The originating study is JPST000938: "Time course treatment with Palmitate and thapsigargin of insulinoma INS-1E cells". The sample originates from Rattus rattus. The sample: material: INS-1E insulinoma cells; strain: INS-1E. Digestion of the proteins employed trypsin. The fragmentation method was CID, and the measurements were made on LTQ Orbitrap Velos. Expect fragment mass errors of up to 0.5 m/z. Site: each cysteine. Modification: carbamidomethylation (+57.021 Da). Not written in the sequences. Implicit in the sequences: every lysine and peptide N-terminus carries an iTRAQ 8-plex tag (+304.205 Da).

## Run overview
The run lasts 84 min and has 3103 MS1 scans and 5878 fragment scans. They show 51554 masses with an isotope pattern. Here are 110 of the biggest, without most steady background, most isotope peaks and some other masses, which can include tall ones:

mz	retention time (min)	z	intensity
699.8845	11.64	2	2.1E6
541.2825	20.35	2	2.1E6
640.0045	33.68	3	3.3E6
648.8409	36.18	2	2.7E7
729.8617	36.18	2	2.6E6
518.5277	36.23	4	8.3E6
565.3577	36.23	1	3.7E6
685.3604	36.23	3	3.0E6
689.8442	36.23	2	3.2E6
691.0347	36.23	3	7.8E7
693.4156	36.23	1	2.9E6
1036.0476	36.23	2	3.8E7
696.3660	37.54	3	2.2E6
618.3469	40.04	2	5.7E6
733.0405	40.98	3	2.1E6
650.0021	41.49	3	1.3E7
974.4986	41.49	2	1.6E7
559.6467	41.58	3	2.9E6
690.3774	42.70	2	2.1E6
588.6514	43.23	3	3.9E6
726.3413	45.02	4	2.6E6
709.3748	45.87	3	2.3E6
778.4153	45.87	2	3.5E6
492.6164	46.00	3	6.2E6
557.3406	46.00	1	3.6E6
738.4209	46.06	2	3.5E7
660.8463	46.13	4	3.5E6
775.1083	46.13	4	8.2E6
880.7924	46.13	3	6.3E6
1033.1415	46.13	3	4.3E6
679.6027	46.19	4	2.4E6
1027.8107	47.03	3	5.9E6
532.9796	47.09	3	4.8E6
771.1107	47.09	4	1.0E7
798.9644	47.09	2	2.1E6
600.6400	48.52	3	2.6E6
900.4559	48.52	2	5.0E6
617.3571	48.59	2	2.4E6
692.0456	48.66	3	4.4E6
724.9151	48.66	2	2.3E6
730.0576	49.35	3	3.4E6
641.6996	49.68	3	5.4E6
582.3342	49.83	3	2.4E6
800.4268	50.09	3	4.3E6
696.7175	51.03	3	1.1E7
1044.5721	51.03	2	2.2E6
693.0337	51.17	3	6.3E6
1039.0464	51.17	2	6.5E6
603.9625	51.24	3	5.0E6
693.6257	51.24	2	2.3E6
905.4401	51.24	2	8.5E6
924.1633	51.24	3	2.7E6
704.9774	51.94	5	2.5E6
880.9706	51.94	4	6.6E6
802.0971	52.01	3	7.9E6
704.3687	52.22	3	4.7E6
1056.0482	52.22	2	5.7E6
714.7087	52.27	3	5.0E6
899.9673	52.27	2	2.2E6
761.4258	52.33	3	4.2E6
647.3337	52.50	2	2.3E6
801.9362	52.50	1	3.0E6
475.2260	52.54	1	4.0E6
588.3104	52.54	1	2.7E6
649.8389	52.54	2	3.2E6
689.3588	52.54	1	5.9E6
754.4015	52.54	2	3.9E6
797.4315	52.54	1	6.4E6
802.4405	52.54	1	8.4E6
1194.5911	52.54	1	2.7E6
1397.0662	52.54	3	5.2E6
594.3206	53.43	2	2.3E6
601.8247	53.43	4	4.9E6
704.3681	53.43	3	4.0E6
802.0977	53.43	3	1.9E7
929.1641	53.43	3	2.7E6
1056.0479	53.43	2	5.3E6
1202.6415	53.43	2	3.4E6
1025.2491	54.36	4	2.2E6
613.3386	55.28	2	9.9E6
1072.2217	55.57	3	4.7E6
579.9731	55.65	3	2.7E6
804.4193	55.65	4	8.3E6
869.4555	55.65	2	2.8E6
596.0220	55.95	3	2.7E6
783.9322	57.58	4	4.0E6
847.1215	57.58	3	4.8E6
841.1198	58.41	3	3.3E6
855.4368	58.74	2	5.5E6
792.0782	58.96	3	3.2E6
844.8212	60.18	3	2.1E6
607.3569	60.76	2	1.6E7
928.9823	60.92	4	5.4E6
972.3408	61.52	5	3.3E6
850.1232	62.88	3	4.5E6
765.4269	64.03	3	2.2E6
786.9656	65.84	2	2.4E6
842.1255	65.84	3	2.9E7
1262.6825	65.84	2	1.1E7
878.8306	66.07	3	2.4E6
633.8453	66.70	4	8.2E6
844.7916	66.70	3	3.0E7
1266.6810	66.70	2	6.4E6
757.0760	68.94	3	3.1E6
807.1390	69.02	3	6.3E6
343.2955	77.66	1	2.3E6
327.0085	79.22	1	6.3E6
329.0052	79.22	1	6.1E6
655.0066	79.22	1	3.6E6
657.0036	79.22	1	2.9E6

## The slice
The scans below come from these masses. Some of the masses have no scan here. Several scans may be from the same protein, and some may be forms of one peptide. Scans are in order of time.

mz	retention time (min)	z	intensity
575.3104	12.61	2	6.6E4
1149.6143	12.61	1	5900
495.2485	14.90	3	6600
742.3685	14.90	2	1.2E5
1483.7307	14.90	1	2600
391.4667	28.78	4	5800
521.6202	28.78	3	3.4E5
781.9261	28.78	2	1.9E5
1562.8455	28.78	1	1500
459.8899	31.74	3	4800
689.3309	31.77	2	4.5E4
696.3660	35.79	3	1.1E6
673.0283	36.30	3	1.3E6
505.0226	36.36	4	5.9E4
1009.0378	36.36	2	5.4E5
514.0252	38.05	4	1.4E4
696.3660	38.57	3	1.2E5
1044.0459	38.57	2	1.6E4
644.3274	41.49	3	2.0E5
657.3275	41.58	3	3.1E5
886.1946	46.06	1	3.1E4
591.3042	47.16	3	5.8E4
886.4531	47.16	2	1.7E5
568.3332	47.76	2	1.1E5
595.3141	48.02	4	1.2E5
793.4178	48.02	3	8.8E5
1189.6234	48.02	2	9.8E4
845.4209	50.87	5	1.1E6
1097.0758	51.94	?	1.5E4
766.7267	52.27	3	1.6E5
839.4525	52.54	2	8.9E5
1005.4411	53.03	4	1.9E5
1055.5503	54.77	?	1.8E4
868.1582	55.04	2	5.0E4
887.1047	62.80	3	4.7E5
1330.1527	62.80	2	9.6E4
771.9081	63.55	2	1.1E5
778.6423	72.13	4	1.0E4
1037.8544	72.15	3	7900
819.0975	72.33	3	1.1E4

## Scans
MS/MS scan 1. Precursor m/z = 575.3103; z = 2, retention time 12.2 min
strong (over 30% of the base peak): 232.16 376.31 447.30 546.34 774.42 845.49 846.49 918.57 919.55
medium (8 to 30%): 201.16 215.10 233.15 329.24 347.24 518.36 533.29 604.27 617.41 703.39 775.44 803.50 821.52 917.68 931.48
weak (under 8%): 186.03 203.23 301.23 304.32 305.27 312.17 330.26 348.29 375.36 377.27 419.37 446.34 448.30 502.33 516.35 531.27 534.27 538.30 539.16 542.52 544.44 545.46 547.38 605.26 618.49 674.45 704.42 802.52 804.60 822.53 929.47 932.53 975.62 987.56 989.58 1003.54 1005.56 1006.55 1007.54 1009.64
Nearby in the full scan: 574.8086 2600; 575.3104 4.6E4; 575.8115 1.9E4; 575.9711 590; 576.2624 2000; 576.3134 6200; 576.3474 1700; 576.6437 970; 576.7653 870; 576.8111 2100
Ions assigned: 232.16 -> y2 +GR | 347.24 -> y3 +D | 533.29 -> y5 +GE | 604.27 -> y6 +A | 703.39 -> y7 +V | 774.42 -> y8 +A | 376.31 -> b1 +A | 447.30 -> b2 +A | 546.34 -> b3 +V | 617.41 -> b4 +A | 674.45 -> b5 +G | 803.50 -> b6 +E | 918.57 -> b7 +D | 975.62 -> b8 +G | 215.10 -> y2-NH3 | 329.24 -> y3-H2O | 419.37 -> a2 | 518.36 -> a3 | 377.27 -> b1 13C | 448.30 -> b2 13C | 534.27 -> y5 13C | 547.38 -> b3 13C | 605.26 -> y6 13C | 618.49 -> b4 13C | 704.42 -> y7 13C | 775.44 -> y8 13C | 804.60 -> b6 13C | 919.55 -> b7 13C
First choice: AAVAGEDGR
Assignment confidence: 0.99

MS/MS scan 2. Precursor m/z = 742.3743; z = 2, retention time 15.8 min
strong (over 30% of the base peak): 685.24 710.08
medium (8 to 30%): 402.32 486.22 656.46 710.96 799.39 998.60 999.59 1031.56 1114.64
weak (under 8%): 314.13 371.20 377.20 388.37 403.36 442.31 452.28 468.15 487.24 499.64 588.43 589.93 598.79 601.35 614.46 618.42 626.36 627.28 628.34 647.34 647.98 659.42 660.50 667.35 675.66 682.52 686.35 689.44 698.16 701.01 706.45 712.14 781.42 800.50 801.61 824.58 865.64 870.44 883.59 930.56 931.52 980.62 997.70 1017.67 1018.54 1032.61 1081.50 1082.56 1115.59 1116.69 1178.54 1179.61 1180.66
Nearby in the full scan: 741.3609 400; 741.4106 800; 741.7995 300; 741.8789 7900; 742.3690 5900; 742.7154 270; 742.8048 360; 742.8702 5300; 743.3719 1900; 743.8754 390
Ions assigned: 486.22 -> y5 | 601.35 -> y6 +D | 799.39 -> y8 +PT | 870.44 -> y9 +A | 442.31 -> b1 +H | 614.46 -> b3 +TA | 883.59 -> b6 +APT | 998.60 -> b7 +D | 656.46 -> b10²⁺ +PTD | 371.20 -> y4-H2O | 468.15 -> y5-H2O | 781.42 -> y8-H2O | 667.35 -> b4-H2O | 980.62 -> b7-H2O | 685.24 -> b4 or b11²⁺ | 487.24 -> y5 13C | 800.50 -> y8 13C | 999.59 -> b7 13C
First choice: HTAAPTDPTDGP
Assignment confidence: 0.90

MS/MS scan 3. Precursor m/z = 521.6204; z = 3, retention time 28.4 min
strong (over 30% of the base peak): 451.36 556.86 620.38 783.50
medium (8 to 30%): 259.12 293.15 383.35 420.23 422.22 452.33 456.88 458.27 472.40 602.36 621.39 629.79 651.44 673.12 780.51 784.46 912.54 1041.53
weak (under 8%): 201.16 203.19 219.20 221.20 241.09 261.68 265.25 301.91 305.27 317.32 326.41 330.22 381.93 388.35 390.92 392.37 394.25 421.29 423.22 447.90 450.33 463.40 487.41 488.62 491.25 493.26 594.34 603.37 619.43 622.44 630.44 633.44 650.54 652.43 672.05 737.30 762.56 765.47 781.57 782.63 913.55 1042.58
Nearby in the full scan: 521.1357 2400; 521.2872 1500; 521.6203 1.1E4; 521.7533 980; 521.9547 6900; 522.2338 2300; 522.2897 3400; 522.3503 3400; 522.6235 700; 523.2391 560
Ions assigned: 451.36 -> y1 +K | 261.68 -> y2²⁺ +A | 651.44 -> y3 +E | 780.51 -> y4 +E | 390.92 -> y4²⁺ | 472.40 -> y5²⁺ +Y | 420.23 -> b1 +D | 620.38 -> b3 +VT | 783.50 -> b4 +Y | 912.54 -> b5 +E | 456.88 -> b5²⁺ | 1041.53 -> b6 +E | 556.86 -> b7²⁺ +A | 633.44 -> y3-H2O | 602.36 -> b3-H2O | 765.47 -> b4-H2O | 383.35 -> b4-H2O²⁺ | 421.29 -> b1 13C | 452.33 -> y1 13C | 603.37 -> b3-H2O 13C | 621.39 -> b3 13C | 652.43 -> y3 13C | 781.57 -> y4 13C | 784.46 -> b4 13C | 913.55 -> b5 13C | 1042.58 -> b6 13C
First choice: DVTYEEAK
Assignment confidence: 0.99

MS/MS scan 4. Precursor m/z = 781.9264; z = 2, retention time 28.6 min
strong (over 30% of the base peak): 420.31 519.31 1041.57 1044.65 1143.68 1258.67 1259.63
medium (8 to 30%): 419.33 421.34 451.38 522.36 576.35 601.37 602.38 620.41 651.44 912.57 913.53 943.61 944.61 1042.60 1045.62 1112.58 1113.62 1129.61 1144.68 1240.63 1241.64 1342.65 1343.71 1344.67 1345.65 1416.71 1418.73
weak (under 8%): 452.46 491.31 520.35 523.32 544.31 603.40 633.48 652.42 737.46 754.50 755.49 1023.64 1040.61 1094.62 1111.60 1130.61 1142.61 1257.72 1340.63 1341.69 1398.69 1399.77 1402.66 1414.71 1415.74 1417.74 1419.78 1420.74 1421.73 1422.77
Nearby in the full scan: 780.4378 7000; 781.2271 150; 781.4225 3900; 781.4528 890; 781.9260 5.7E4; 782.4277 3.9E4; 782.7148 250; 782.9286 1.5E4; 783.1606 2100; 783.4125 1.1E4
The same neutral mass as scan 3, at another charge and at about the same time. Recurring here: scan 3's b1, b3, b5, b6, y1 and y3.
Ions assigned: 451.38 -> y1 +K | 522.36 -> y2 +A | 651.44 -> y3 +E | 943.61 -> y5 +YE | 1044.65 -> y6 +T | 1143.68 -> y7 +V | 420.31 -> b1 +D | 519.31 -> b2 +V | 620.41 -> b3 +T | 912.57 -> b5 +YE | 1041.57 -> b6 +E | 1112.58 -> b7 +A | 633.48 -> y3-H2O | 602.38 -> b3-H2O | 1023.64 -> b6-H2O | 1094.62 -> b7-H2O | 491.31 -> a2 | 755.49 -> a4 | 421.34 -> b1 13C | 452.46 -> y1 13C | 520.35 -> b2 13C | 523.32 -> y2 13C | 652.42 -> y3 13C | 913.53 -> b5 13C | 944.61 -> y5 13C | 1042.60 -> b6 13C | 1045.62 -> y6 13C | 1113.62 -> b7 13C | 1144.68 -> y7 13C
First choice: DVTYEEAK
Assignment confidence: 0.99

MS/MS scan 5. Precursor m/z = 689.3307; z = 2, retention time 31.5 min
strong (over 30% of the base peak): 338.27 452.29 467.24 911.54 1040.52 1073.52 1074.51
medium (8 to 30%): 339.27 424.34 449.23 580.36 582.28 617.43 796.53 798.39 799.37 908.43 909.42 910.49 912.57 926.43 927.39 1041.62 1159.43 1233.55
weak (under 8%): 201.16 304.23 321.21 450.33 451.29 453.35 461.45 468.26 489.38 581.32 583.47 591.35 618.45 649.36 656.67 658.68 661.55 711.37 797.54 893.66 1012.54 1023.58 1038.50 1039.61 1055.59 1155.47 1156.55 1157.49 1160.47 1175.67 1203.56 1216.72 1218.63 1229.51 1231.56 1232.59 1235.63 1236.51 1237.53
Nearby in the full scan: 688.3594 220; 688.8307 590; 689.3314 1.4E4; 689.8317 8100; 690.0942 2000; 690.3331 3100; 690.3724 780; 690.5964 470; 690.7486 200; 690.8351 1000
Ions assigned: 338.27 -> y2 +YR | 467.24 -> y3 +E | 582.28 -> y4 +D | 711.37 -> y5 +E | 798.39 -> y6 +S | 926.43 -> y7 +Q | 452.29 -> b1 +F | 580.36 -> b2 +Q | 796.53 -> b4 +SE | 911.54 -> b5 +D | 1040.52 -> b6 +E | 1203.56 -> b7 +Y | 321.21 -> y2-NH3 | 449.23 -> y3-H2O | 908.43 -> y7-H2O | 909.42 -> y7-NH3 | 649.36 -> b3-H2O | 1023.58 -> b6-NH3 | 424.34 -> a1 | 1012.54 -> a6 | 1175.67 -> a7 | 453.35 -> b1 13C | 468.26 -> y3 13C | 581.32 -> b2 13C | 583.47 -> y4 13C | 797.54 -> b4 13C | 799.37 -> y6 13C | 910.49 -> y7-NH3 13C | 912.57 -> b5 13C | 927.39 -> y7 13C | 1041.62 -> b6 13C
First choice: FQSEDEYR
Assignment confidence: 0.99

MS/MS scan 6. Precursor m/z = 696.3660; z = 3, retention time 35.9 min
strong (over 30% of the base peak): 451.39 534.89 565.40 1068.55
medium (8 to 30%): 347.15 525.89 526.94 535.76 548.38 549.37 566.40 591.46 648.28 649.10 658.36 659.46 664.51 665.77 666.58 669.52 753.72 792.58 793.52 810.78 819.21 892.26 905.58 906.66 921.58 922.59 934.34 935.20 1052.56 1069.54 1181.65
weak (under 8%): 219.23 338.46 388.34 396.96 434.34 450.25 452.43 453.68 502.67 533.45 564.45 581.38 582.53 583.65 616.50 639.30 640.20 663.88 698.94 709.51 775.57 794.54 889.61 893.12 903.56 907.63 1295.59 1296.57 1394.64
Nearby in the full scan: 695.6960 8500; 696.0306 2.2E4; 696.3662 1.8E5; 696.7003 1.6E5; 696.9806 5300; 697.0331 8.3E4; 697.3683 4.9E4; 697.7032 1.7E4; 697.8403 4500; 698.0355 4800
Ions assigned: 451.39 -> y1 +K | 565.40 -> y2 +N | 792.58 -> y4 +VQ | 396.96 -> y4²⁺ | 906.66 -> y5 +N | 434.34 -> b1 +E | 533.45 -> b2 +V | 905.58 -> b5 +DEQ | 1068.55 -> b6 +M[Dioxidation] | 534.89 -> b6²⁺ | 1181.65 -> b7 +L | 591.46 -> b7²⁺ | 1295.59 -> b8 +N | 1394.64 -> b9 +V | 548.38 -> y2-NH3 | 775.57 -> y4-NH3 | 889.61 -> y5-NH3 | 525.89 -> b6-H2O²⁺ | 639.30 -> b8-H2O²⁺ | 648.28 -> b8²⁺ or b3 | 819.21 -> b11²⁺ or y11-NH3²⁺ | 452.43 -> y1 13C | 566.40 -> y2 13C | 793.52 -> y4 13C | 907.63 -> y5 13C | 1069.54 -> b6 13C | 1296.57 -> b8 13C
First choice: EVDEQM[Dioxidation]LNVQNK
Assignment confidence: 0.80
Not ruled out: other (0.20)

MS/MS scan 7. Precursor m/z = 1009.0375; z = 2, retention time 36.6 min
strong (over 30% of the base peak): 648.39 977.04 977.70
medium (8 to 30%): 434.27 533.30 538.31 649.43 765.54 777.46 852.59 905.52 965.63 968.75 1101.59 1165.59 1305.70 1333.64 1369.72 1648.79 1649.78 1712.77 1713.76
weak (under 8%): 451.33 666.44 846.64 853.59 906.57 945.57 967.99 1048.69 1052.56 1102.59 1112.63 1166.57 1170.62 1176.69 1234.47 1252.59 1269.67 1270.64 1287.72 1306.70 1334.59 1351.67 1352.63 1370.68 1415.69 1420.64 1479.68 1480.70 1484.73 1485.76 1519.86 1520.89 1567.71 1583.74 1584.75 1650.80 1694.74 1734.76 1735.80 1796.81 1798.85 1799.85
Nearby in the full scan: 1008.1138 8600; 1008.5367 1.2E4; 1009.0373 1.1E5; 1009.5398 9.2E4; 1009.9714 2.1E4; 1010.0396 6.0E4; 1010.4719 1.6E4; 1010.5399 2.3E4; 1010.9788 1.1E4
Ions assigned: 451.33 -> y1 +K | 538.31 -> y2 +S | 666.44 -> y3 +Q | 765.54 -> y4 +V | 852.59 -> y5 +S | 965.63 -> y6 +L | 1112.63 -> y7 +M[Oxidation] | 1369.72 -> y9 +EQ | 1484.73 -> y10 +D | 1583.74 -> y11 +V | 434.27 -> b1 +E | 533.30 -> b2 +V | 648.39 -> b3 +D | 777.46 -> b4 +E | 905.52 -> b5 +Q | 1052.56 -> b6 +M[Oxidation] | 1165.59 -> b7 +L | 1252.59 -> b8 +S | 1351.67 -> b9 +V | 1479.68 -> b10 +Q | 1333.64 -> b9-H2O | 853.59 -> y5 13C | 906.57 -> b5 13C | 1166.57 -> b7 13C | 1352.63 -> b9 13C | 1370.68 -> y9 13C | 1480.70 -> b10 13C | 1485.76 -> y10 13C | 1584.75 -> y11 13C
First choice: EVDEQM[Oxidation]LSVQSK
Assignment confidence: 0.99

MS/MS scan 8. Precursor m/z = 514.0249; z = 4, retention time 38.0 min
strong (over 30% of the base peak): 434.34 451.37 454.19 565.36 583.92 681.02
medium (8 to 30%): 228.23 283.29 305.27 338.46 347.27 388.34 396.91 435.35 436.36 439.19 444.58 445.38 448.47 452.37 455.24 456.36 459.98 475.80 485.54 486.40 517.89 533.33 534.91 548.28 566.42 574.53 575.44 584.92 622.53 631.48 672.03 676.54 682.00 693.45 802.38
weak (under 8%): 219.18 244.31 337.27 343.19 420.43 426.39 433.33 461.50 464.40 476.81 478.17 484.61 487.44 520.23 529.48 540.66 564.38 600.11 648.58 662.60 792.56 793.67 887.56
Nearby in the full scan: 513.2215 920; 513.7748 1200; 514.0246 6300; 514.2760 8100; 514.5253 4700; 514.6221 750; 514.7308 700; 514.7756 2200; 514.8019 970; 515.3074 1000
Ions assigned: 451.37 -> y1 +K | 565.36 -> y2 +N | 283.29 -> y2²⁺ | 693.45 -> y3 +Q | 347.27 -> y3²⁺ | 792.56 -> y4 +V | 396.91 -> y4²⁺ | 583.92 -> y7²⁺ +M[Oxidation]LN | 434.34 -> b1 +E | 533.33 -> b2 +V | 887.56 -> b5 +DE[Dehydrated]Q | 517.89 -> b6²⁺ +M[Oxidation] | 574.53 -> b7²⁺ +L | 631.48 -> b8²⁺ +N | 681.02 -> b9²⁺ +V | 433.33 -> y1-H2O | 622.53 -> b8-H2O²⁺ | 672.03 -> b9-H2O²⁺ | 435.35 -> b1 13C | 452.37 -> y1 13C | 566.42 -> y2 13C
First choice: EVDE[Dehydrated]QM[Oxidation]LNVQNK
Assignment confidence: 0.45
Not ruled out: EVD[Dehydrated]EQM[Oxidation]LNVQNK (0.40); other (0.15)
These differ only in where the modification sits.

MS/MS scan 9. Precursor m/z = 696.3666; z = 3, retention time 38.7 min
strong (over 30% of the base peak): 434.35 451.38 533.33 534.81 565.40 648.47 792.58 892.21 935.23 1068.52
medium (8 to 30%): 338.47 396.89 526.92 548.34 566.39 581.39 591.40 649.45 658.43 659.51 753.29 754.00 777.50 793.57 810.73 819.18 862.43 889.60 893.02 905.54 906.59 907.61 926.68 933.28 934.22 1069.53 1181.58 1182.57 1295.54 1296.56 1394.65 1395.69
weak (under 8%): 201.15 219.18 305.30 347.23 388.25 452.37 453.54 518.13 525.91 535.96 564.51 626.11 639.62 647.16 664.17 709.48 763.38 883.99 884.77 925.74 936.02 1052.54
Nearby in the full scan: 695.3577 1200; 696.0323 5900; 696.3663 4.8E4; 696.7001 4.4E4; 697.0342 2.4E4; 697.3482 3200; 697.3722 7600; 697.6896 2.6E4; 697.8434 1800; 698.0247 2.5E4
Ions assigned: 451.38 -> y1 +K | 565.40 -> y2 +N | 347.23 -> y3²⁺ +Q | 792.58 -> y4 +V | 396.89 -> y4²⁺ | 906.59 -> y5 +N | 434.35 -> b1 +E | 533.33 -> b2 +V | 777.50 -> b4 +DE | 905.54 -> b5 +Q | 1068.52 -> b6 +M[Dioxidation] | 534.81 -> b6²⁺ | 1181.58 -> b7 +L | 591.40 -> b7²⁺ | 1295.54 -> b8 +N | 1394.65 -> b9 +V | 819.18 -> b11²⁺ +QN | 548.34 -> y2-NH3 | 889.60 -> y5-NH3 | 525.91 -> b6-H2O²⁺ | 648.47 -> b8²⁺ or b3 | 452.37 -> y1 13C | 566.39 -> y2 13C | 793.57 -> y4 13C | 907.61 -> y5 13C | 1069.53 -> b6 13C | 1182.57 -> b7 13C | 1296.56 -> b8 13C | 1395.69 -> b9 13C
First choice: EVDEQM[Dioxidation]LNVQNK
Assignment confidence: 0.90

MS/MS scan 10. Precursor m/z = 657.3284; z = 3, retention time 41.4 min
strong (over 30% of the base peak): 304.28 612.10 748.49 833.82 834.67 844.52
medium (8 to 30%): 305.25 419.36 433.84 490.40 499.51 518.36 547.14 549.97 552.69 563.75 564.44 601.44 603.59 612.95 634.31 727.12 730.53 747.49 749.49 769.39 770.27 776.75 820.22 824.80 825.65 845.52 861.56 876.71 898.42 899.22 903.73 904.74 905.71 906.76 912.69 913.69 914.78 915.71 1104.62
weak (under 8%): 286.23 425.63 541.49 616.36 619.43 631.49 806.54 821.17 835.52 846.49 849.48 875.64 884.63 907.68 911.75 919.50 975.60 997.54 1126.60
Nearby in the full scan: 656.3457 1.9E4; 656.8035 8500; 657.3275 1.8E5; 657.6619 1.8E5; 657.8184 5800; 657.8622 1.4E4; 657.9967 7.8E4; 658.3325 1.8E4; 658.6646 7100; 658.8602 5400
Ions assigned: none made
First choice: no confident match

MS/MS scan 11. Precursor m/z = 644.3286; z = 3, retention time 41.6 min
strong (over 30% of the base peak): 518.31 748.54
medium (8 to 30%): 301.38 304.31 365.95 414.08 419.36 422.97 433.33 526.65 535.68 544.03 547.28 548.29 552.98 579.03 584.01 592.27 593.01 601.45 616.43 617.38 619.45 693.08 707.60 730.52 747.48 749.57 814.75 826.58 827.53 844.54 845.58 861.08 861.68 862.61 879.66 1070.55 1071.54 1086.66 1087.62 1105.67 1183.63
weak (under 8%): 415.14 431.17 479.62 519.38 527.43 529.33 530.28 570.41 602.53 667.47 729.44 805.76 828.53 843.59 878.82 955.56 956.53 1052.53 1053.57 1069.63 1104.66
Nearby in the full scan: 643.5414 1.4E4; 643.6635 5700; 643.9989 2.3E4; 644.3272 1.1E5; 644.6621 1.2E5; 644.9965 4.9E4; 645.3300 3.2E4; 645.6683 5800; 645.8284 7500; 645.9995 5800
Ions assigned: 304.31 -> y2 +ER | 433.33 -> y3 +E | 547.28 -> y4 +N | 747.48 -> y6 +LS | 844.54 -> y7 +P | 422.97 -> y7²⁺ | 1070.55 -> y9 +N[Ammonia-loss]E | 1183.63 -> y10 +L | 707.60 -> y12²⁺ +TE | 419.36 -> b1 +N | 518.31 -> b2 +V | 619.45 -> b3 +T | 748.54 -> b4 +E | 861.68 -> b5 +L | 1087.62 -> b7 +N[Ammonia-loss]E | 693.08 -> b10²⁺ +PLS | 814.75 -> b12²⁺ +NE | 529.33 -> y4-H2O | 530.28 -> y4-NH3 | 729.44 -> y6-H2O | 827.53 -> y7-NH3 | 955.56 -> y8-H2O | 956.53 -> y8-NH3 | 1052.53 -> y9-H2O | 1053.57 -> y9-NH3 | 601.45 -> b3-H2O | 843.59 -> b5-H2O | 1069.63 -> b7-H2O | 730.52 -> b4-H2O or y6-NH3 | 519.38 -> b2 13C | 548.29 -> y4 13C | 749.57 -> b4 13C | 828.53 -> y7-NH3 13C | 845.58 -> y7 13C | 862.61 -> b5 13C | 1071.54 -> y9 13C
First choice: NVTELN[Ammonia-loss]EPLSNEER
Assignment confidence: 0.75
Not ruled out: other (0.25)

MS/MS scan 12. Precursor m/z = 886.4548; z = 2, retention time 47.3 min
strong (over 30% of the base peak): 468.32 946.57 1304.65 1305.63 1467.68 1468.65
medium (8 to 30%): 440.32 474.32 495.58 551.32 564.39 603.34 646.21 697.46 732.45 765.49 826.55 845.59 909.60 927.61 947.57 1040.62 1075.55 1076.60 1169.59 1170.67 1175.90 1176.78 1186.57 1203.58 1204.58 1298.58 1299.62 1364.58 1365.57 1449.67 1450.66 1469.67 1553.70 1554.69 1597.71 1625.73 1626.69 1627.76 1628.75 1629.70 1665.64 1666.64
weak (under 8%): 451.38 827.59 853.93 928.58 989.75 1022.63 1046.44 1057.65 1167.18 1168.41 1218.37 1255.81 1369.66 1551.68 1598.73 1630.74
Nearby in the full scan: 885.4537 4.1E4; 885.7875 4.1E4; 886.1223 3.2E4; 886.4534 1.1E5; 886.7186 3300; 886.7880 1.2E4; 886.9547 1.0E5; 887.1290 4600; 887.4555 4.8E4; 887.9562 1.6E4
Ions assigned: 474.32 -> y4 | 603.34 -> y5 +E | 732.45 -> y6 +E | 845.59 -> y7 +I | 946.57 -> y8 +T | 1075.55 -> y9 +E | 1203.58 -> y10 +Q | 1304.65 -> y11 +T | 468.32 -> b1 +Y | 697.46 -> b3 +TQ | 826.55 -> b4 +E | 927.61 -> b5 +T | 1040.62 -> b6 +I | 1169.59 -> b7 +E | 1298.58 -> b8 +E | 1369.66 -> b9 +A | 1597.71 -> b11 +VE | 1057.65 -> y9-H2O | 1186.57 -> y10-NH3 | 551.32 -> b2-H2O | 909.60 -> b5-H2O | 1022.63 -> b6-H2O | 440.32 -> a1 | 947.57 -> y8 13C | 1076.60 -> y9 13C | 1170.67 -> b7 13C | 1204.58 -> y10 13C | 1299.62 -> b8 13C | 1305.63 -> y11 13C | 1598.73 -> b11 13C
First choice: YTQETIEEAVER
Assignment confidence: 0.99

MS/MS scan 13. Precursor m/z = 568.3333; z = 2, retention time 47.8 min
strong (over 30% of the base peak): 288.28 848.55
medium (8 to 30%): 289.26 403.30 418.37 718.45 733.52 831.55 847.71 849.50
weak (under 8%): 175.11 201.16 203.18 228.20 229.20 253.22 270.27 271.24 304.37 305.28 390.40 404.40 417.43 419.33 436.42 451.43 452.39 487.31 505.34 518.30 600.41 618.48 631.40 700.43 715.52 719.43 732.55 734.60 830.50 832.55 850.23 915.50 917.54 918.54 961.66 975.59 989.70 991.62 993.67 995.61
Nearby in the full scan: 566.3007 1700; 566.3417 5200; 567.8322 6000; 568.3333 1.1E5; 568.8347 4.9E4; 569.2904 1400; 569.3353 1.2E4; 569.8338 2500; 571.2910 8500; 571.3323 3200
Ions assigned: 175.11 -> y1 +R | 288.28 -> y2 +L | 403.30 -> y3 +D | 631.40 -> y5 +LD | 718.45 -> y6 +S | 418.37 -> b1 +I | 505.34 -> b2 +S | 618.48 -> b3 +L | 733.52 -> b4 +D | 848.55 -> b5 +D | 961.66 -> b6 +L | 271.24 -> y2-NH3 | 487.31 -> b2-H2O | 831.55 -> b5-NH3 | 390.40 -> a1 | 404.40 -> y3 13C | 419.33 -> b1 13C | 719.43 -> y6 13C | 734.60 -> b4 13C | 832.55 -> b5-NH3 13C | 849.50 -> b5 13C
First choice: ISLDDLR
Assignment confidence: 0.60
Not ruled out: ISIDDIR (0.10); LSLDDIR (0.10); ISLDDIR (0.10)
The sequence fits with Ile and with Leu.

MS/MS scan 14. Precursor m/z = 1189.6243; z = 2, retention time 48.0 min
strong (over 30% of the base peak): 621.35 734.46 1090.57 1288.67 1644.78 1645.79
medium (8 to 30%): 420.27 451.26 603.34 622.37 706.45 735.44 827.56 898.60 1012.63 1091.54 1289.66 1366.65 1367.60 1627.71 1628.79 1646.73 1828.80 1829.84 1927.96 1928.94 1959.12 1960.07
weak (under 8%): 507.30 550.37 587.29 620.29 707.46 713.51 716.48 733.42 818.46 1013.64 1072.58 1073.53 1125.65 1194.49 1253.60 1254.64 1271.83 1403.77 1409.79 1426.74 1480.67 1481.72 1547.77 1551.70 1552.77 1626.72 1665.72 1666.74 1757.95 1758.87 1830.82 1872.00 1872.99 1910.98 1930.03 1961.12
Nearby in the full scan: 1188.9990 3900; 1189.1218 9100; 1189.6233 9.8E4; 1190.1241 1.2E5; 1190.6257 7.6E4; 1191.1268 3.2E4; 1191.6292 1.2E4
Ions assigned: 451.26 -> y1 +K | 550.37 -> y2 +V | 713.51 -> y3 +Y | 827.56 -> y4 +N | 898.60 -> y5 +A | 1012.63 -> y6 +N | 1125.65 -> y7 +I | 1288.67 -> y8 +Y | 1403.77 -> y9 +D | 1547.77 -> y11 +GS | 1644.78 -> y12 +P | 1757.95 -> y13 +I | 1872.00 -> y14 +N | 1959.12 -> y15 +S | 420.27 -> b1 +D | 507.30 -> b2 +S | 621.35 -> b3 +N | 734.46 -> b4 +I | 1090.57 -> b8 | 1253.60 -> b9 +Y | 1366.65 -> b10 +I | 1480.67 -> b11 +N | 1551.70 -> b12 +A | 1665.72 -> b13 +N | 1828.80 -> b14 +Y | 1927.96 -> b15 +V | 1271.83 -> y8-NH3 | 603.34 -> b3-H2O | 716.48 -> b4-H2O | 1072.58 -> b8-H2O | 1073.53 -> b8-NH3 | 1910.98 -> b15-NH3 | 706.45 -> a4 | 622.37 -> b3 13C | 735.44 -> b4 13C | 1013.64 -> y6 13C | 1091.54 -> b8 13C | 1254.64 -> b9 13C | 1289.66 -> y8 13C | 1367.60 -> b10 13C | 1481.72 -> b11 13C | 1552.77 -> b12 13C | 1645.79 -> y12 13C | 1666.74 -> b13 13C | 1829.84 -> b14 13C | 1872.99 -> y14 13C | 1928.94 -> b15 13C | 1960.07 -> y15 13C
First choice: DSNIPGSDYINANYVK
Assignment confidence: 0.99

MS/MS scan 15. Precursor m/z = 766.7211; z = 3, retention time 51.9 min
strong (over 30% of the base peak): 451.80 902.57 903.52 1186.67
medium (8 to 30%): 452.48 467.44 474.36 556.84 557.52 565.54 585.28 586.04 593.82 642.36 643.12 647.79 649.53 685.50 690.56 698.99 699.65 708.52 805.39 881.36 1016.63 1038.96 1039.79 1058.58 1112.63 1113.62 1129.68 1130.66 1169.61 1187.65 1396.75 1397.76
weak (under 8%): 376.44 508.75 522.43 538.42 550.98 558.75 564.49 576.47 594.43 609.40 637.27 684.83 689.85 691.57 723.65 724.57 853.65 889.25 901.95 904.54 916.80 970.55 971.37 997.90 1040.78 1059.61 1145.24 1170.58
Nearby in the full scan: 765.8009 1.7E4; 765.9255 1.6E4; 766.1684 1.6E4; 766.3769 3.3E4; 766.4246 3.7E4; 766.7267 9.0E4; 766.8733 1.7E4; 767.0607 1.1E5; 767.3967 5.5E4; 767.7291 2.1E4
Ions assigned: 805.39 -> y6 | 902.57 -> y7 +P | 451.80 -> y7²⁺ | 1112.63 -> y9 +PL | 556.84 -> y9²⁺ | 1169.61 -> y10 +G | 699.65 -> y12²⁺ +DL | 376.44 -> b1 +A | 576.47 -> b3 +SL | 1016.63 -> b7 | 1129.68 -> b8 +L | 565.54 -> b8²⁺ | 1186.67 -> b9 +G | 593.82 -> b9²⁺ | 1396.75 -> b11 +PL | 698.99 -> b11²⁺ | 690.56 -> b4 or y12-H2O²⁺ | 903.52 -> y7 13C | 1113.62 -> y9 13C | 1130.66 -> b8 13C | 1170.58 -> y10 13C | 1187.65 -> b9 13C
First choice: ASLNPNDLGPLPPGW[Dioxidation]EER
Assignment confidence: 0.85
Not ruled out: other (0.15)

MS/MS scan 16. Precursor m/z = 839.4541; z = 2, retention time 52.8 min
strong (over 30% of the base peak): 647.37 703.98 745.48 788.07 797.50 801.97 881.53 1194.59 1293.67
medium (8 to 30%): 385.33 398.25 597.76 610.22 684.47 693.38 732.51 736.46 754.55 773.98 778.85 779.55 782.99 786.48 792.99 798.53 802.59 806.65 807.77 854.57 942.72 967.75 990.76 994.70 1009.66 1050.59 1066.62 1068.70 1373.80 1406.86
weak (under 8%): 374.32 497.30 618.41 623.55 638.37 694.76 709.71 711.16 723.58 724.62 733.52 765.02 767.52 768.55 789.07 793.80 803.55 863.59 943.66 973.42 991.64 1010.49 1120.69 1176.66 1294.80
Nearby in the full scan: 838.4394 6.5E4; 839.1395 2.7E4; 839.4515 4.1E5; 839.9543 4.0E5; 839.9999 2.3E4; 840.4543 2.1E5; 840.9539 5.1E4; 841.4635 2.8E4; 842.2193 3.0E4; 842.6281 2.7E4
Ions assigned: none made
First choice: unknown

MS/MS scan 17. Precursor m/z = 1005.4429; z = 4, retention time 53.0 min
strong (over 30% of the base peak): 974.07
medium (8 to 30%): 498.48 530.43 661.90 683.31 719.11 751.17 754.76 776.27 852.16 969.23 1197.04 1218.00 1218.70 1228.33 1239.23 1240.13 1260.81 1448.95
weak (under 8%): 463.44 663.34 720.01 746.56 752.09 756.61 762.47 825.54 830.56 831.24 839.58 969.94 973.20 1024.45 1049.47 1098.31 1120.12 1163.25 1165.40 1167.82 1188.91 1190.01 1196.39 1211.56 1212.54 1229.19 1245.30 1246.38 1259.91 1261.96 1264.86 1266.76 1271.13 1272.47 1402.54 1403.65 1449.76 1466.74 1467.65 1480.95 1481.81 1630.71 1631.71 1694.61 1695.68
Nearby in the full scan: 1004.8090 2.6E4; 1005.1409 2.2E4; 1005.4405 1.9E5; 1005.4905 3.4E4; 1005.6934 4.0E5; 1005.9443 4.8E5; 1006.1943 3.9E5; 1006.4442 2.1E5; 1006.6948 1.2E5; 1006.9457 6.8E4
Ions assigned: 530.43 -> y8²⁺ | 751.17 -> y11²⁺ +YYD | 683.31 -> y15³⁺ | 1163.25 -> y17²⁺ +YD | 852.16 -> y19³⁺ +LD | 463.44 -> b2 +SA | 663.34 -> b4 +AE | 1466.74 -> b11 | 1694.61 -> b13 +LD | 1467.65 -> b11 13C | 1695.68 -> b13 13C
First choice: SAAEM[Oxidation]YGSSFDLDYDFQRDYYDRM[Oxidation]YSYPAR
Assignment confidence: 0.45
Not ruled out: other (0.55)

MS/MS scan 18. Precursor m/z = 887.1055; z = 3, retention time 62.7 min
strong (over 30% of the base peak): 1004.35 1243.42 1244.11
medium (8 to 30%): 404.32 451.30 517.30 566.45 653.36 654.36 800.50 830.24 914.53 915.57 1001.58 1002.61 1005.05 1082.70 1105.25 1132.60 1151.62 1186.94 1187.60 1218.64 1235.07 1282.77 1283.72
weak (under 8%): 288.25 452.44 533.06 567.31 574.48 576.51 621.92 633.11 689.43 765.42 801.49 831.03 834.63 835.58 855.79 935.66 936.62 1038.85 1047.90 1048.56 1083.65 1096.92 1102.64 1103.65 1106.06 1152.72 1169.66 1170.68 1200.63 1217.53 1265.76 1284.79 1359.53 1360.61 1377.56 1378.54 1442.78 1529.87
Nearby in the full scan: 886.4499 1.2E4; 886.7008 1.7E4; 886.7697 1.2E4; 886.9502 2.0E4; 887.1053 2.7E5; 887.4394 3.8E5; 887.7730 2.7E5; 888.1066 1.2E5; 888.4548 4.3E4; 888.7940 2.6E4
Ions assigned: 288.25 -> y2 +IR | 451.30 -> y3 +Y | 566.45 -> y4 +D | 653.36 -> y5 +S | 800.50 -> y6 +F | 914.53 -> y7 +N | 1001.58 -> y8 +S | 1102.64 -> y9 +T | 1217.53 -> y10 +D | 1377.56 -> y11 +C | 689.43 -> y11²⁺ | 404.32 -> b1 +V | 517.30 -> b2 +L | 574.48 -> b3 +G | 834.63 -> b5 +PY | 935.66 -> b6 +T | 1082.70 -> b7 +F | 1169.66 -> b8 +S | 1282.77 -> b9 +I | 1442.78 -> b10 +C | 830.24 -> b12²⁺ +DT | 1004.35 -> b15²⁺ +SNF | 1105.25 -> b17²⁺ +SD | 1186.94 -> b18²⁺ +Y | 1243.42 -> b19²⁺ +I | 1151.62 -> b8-H2O | 567.31 -> y4 13C | 654.36 -> y5 13C | 801.49 -> y6 13C | 936.62 -> b6 13C | 1083.65 -> b7 13C | 1103.65 -> y9 13C | 1152.72 -> b8-H2O 13C | 1170.68 -> b8 13C | 1283.72 -> b9 13C
First choice: VLGPYTFSICDTSNFSDYIR
Assignment confidence: 0.99

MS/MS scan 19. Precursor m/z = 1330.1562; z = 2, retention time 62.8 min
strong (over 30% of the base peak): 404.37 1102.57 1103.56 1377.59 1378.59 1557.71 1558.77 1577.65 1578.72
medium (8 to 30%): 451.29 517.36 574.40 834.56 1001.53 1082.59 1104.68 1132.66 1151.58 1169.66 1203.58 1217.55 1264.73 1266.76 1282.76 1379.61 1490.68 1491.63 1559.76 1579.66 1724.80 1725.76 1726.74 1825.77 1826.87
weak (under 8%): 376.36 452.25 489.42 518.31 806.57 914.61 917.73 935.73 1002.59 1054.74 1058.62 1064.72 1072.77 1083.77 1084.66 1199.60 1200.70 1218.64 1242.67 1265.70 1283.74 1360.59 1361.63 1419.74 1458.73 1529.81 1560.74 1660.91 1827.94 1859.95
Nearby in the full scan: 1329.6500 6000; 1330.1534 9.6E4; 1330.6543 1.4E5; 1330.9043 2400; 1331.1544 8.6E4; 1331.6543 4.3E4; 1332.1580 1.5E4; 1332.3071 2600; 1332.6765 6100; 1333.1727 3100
The same neutral mass as scan 18, at another charge and at about the same time. The peaks in common include that scan's b8, b9, y3, y7, y8, y9, y10 and y11.
Ions assigned: 451.29 -> y3 +YIR | 914.61 -> y7 | 1001.53 -> y8 +S | 1102.57 -> y9 +T | 1217.55 -> y10 +D | 1377.59 -> y11 +C | 1490.68 -> y12 +I | 1577.65 -> y13 +S | 1724.80 -> y14 +F | 1825.77 -> y15 +T | 404.37 -> b1 +V | 517.36 -> b2 +L | 574.40 -> b3 +G | 834.56 -> b5 +PY | 935.73 -> b6 +T | 1082.59 -> b7 +F | 1169.66 -> b8 +S | 1282.76 -> b9 +I | 1557.71 -> b11 +CD | 1859.95 -> b14 +TSN | 1084.66 -> y9-H2O | 1199.60 -> y10-H2O | 1360.59 -> y11-NH3 | 1064.72 -> b7-H2O | 1151.58 -> b8-H2O | 1264.73 -> b9-H2O | 376.36 -> a1 | 489.42 -> a2 | 806.57 -> a5 | 1054.74 -> a7 | 1529.81 -> a11 | 452.25 -> y3 13C | 518.31 -> b2 13C | 1002.59 -> y8 13C | 1083.77 -> b7 13C | 1103.56 -> y9 13C | 1218.64 -> y10 13C | 1283.74 -> b9 13C | 1361.63 -> y11-NH3 13C | 1378.59 -> y11 13C | 1491.63 -> y12 13C | 1558.77 -> b11 13C | 1578.72 -> y13 13C | 1725.76 -> y14 13C
First choice: VLGPYTFSICDTSNFSDYIR
Assignment confidence: 0.99

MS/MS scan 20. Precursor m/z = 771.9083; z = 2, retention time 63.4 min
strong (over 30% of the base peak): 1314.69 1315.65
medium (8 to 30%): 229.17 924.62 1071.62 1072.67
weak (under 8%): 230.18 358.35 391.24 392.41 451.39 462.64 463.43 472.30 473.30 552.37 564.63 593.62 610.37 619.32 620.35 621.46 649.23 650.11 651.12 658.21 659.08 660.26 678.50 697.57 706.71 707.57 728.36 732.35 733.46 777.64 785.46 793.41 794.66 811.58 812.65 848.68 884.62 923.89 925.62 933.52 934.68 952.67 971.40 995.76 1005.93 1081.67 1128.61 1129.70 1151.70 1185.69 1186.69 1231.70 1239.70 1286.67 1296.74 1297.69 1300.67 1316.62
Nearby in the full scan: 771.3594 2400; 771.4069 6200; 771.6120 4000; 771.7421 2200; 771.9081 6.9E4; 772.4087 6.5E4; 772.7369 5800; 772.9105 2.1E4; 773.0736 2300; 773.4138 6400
Ions assigned: 229.17 -> y2 +PL | 472.30 -> y5 +GGE | 619.32 -> y6 +F | 610.37 -> b3 +SAF | 811.58 -> b5 +SN | 924.62 -> b6 +L | 1071.62 -> b7 +F | 1128.61 -> b8 +G | 1185.69 -> b9 +G | 1314.69 -> b10 +E | 1297.69 -> b10-NH3 | 473.30 -> y5 13C | 620.35 -> y6 13C | 812.65 -> b5 13C | 925.62 -> b6 13C | 1129.70 -> b8 13C | 1186.69 -> b9 13C
First choice: SAFSNLFGGEPL
Assignment confidence: 0.99

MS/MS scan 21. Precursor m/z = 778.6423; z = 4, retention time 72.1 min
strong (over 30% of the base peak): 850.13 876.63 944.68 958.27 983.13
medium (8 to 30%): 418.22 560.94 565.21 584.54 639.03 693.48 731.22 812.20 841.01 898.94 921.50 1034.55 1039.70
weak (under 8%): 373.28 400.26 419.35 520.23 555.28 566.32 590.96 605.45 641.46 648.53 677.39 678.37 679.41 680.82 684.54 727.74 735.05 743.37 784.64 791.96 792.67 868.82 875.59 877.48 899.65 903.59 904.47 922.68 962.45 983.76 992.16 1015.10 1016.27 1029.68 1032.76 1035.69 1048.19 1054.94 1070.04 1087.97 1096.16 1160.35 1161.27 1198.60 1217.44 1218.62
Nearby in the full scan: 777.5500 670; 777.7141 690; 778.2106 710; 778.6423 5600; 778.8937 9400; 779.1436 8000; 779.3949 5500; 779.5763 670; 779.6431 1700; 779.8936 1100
Ions assigned: 418.22 -> y3 +HDF | 565.21 -> y4 +F | 678.37 -> y5 +L | 921.50 -> y7 +EN | 1034.55 -> y8 +I | 680.82 -> y10²⁺ +YY | 841.01 -> b10²⁺ | 876.63 -> b11²⁺ +A | 958.27 -> b12²⁺ +Y | 1039.70 -> b13²⁺ +Y | 1096.16 -> b14²⁺ +I | 944.68 -> b19³⁺ | 983.13 -> b20³⁺ +D | 400.26 -> y3-H2O | 419.35 -> y3 13C | 566.32 -> y4 13C | 922.68 -> y7 13C | 1035.69 -> y8 13C
First choice: EAGSQKDENLAYYIENLFHDF
Assignment confidence: 0.99

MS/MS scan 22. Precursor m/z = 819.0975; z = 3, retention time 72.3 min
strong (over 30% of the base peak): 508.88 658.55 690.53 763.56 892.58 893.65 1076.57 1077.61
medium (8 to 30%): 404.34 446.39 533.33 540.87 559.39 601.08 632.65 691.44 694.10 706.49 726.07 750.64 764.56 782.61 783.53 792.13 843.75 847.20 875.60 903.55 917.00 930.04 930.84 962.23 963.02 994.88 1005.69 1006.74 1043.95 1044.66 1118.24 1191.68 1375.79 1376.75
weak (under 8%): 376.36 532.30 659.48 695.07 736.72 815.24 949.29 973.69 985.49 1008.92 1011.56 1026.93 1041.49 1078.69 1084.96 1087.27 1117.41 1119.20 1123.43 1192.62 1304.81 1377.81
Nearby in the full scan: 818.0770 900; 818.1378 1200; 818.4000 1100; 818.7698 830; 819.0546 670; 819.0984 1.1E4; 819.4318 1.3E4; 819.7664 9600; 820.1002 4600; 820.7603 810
Ions assigned: 446.39 -> y4 | 559.39 -> y5 +L | 706.49 -> y6 +F | 763.56 -> y7 +G | 892.58 -> y8 +E | 1076.57 -> y10 +AL | 1191.68 -> y11 +D | 1304.81 -> y12 +L | 1375.79 -> y13 +A | 962.23 -> y17²⁺ | 404.34 -> b1 +V | 533.33 -> b2 +E | 540.87 -> b6²⁺ | 690.53 -> b9²⁺ +ALD | 726.07 -> b10²⁺ +A | 782.61 -> b11²⁺ +L | 847.20 -> b12²⁺ +E | 875.60 -> b13²⁺ +G | 949.29 -> b14²⁺ +F | 376.36 -> a1 | 1005.69 -> y9 or b15²⁺ | 764.56 -> y7 13C | 893.65 -> y8 13C | 1077.61 -> y10 13C | 1192.62 -> y11 13C | 1376.75 -> y13 13C
First choice: VEM[Oxidation]REDALDALEGFLASLR
Assignment confidence: 0.99

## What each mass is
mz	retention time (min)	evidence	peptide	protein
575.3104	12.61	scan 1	AAVAGEDGR	Hnrnpc
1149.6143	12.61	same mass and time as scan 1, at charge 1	AAVAGEDGR	Hnrnpc
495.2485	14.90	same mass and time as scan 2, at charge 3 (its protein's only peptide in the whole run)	HTAAPTDPTDGP	Plp2 (rests on one peptide)
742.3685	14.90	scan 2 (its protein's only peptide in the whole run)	HTAAPTDPTDGP	Plp2 (rests on one peptide)
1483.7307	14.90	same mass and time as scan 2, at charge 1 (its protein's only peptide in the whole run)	HTAAPTDPTDGP	Plp2 (rests on one peptide)
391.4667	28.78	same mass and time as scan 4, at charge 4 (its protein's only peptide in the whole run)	DVTYEEAK	Rab14 (rests on one peptide)
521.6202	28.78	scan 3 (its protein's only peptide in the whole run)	DVTYEEAK	Rab14 (rests on one peptide)
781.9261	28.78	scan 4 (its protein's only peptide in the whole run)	DVTYEEAK	Rab14 (rests on one peptide)
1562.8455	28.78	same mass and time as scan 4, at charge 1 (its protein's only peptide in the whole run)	DVTYEEAK	Rab14 (rests on one peptide)
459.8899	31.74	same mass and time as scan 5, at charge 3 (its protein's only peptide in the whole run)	FQSEDEYR	Jmy (rests on one peptide)
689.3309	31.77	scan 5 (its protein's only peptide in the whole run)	FQSEDEYR	Jmy (rests on one peptide)
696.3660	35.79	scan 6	EVDEQM[Dioxidation]LNVQNK (uncertain)	Tubb4b (or a close relative), if the peptide is right
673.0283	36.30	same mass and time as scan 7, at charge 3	EVDEQM[Oxidation]LSVQSK	a variant or close relative of Tubb4b
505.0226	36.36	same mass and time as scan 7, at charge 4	EVDEQM[Oxidation]LSVQSK	a variant or close relative of Tubb4b
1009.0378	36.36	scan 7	EVDEQM[Oxidation]LSVQSK	a variant or close relative of Tubb4b
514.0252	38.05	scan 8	EVDE[Dehydrated]QM[Oxidation]LNVQNK (site uncertain)	Tubb4b (or a close relative)
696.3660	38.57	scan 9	EVDEQM[Dioxidation]LNVQNK	Tubb4b (or a close relative)
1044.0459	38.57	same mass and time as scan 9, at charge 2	EVDEQM[Dioxidation]LNVQNK	Tubb4b (or a close relative)
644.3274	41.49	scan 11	NVTELN[Ammonia-loss]EPLSNEER (uncertain)	Ywhag, if the peptide is right
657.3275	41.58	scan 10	not assigned	-
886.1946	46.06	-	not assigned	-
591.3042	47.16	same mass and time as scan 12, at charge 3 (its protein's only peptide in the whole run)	YTQETIEEAVER	Vwa5a (rests on one peptide)
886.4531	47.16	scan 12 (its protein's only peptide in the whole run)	YTQETIEEAVER	Vwa5a (rests on one peptide)
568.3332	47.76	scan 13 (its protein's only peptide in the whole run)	ISLDDLR (I or L uncertain)	Ankrd50 (rests on one peptide)
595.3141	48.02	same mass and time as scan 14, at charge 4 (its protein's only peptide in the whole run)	DSNIPGSDYINANYVK	Ptpn6 (rests on one peptide)
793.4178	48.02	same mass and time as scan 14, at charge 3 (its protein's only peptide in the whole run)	DSNIPGSDYINANYVK	Ptpn6 (rests on one peptide)
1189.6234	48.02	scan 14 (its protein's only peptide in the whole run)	DSNIPGSDYINANYVK	Ptpn6 (rests on one peptide)
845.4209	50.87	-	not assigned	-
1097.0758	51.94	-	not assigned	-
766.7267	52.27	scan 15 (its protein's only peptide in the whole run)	ASLNPNDLGPLPPGW[Dioxidation]EER	Nedd4l (rests on one peptide)
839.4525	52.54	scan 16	not assigned	-
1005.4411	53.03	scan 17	SAAEM[Oxidation]YGSSFDLDYDFQRDYYDRM[Oxidation]YSYPAR (only a guess)	Hnrnpc, if the peptide is right
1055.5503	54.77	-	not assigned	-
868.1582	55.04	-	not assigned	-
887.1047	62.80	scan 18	VLGPYTFSICDTSNFSDYIR	Uba1
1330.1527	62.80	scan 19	VLGPYTFSICDTSNFSDYIR	Uba1
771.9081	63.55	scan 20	SAFSNLFGGEPL	Tfrc
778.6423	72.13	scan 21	EAGSQKDENLAYYIENLFHDF	Tfrc
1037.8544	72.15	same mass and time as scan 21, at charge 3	EAGSQKDENLAYYIENLFHDF	Tfrc
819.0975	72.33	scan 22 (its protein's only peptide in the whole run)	VEM[Oxidation]REDALDALEGFLASLR	Syne2 (rests on one peptide)

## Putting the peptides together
- Scans 7, 8 and 9: 2 peptides of Tubulin beta-4B chain (Tubb4b, Q6P9T8, Rattus norvegicus) or of its close relatives. Scan 6 may belong here too.
- Scans 20 and 21: 2 peptides of Transferrin receptor protein 1 (Tfrc, Q99376, Rattus norvegicus). These scans cover residues 7-18 and 158-178 of its 761 residues.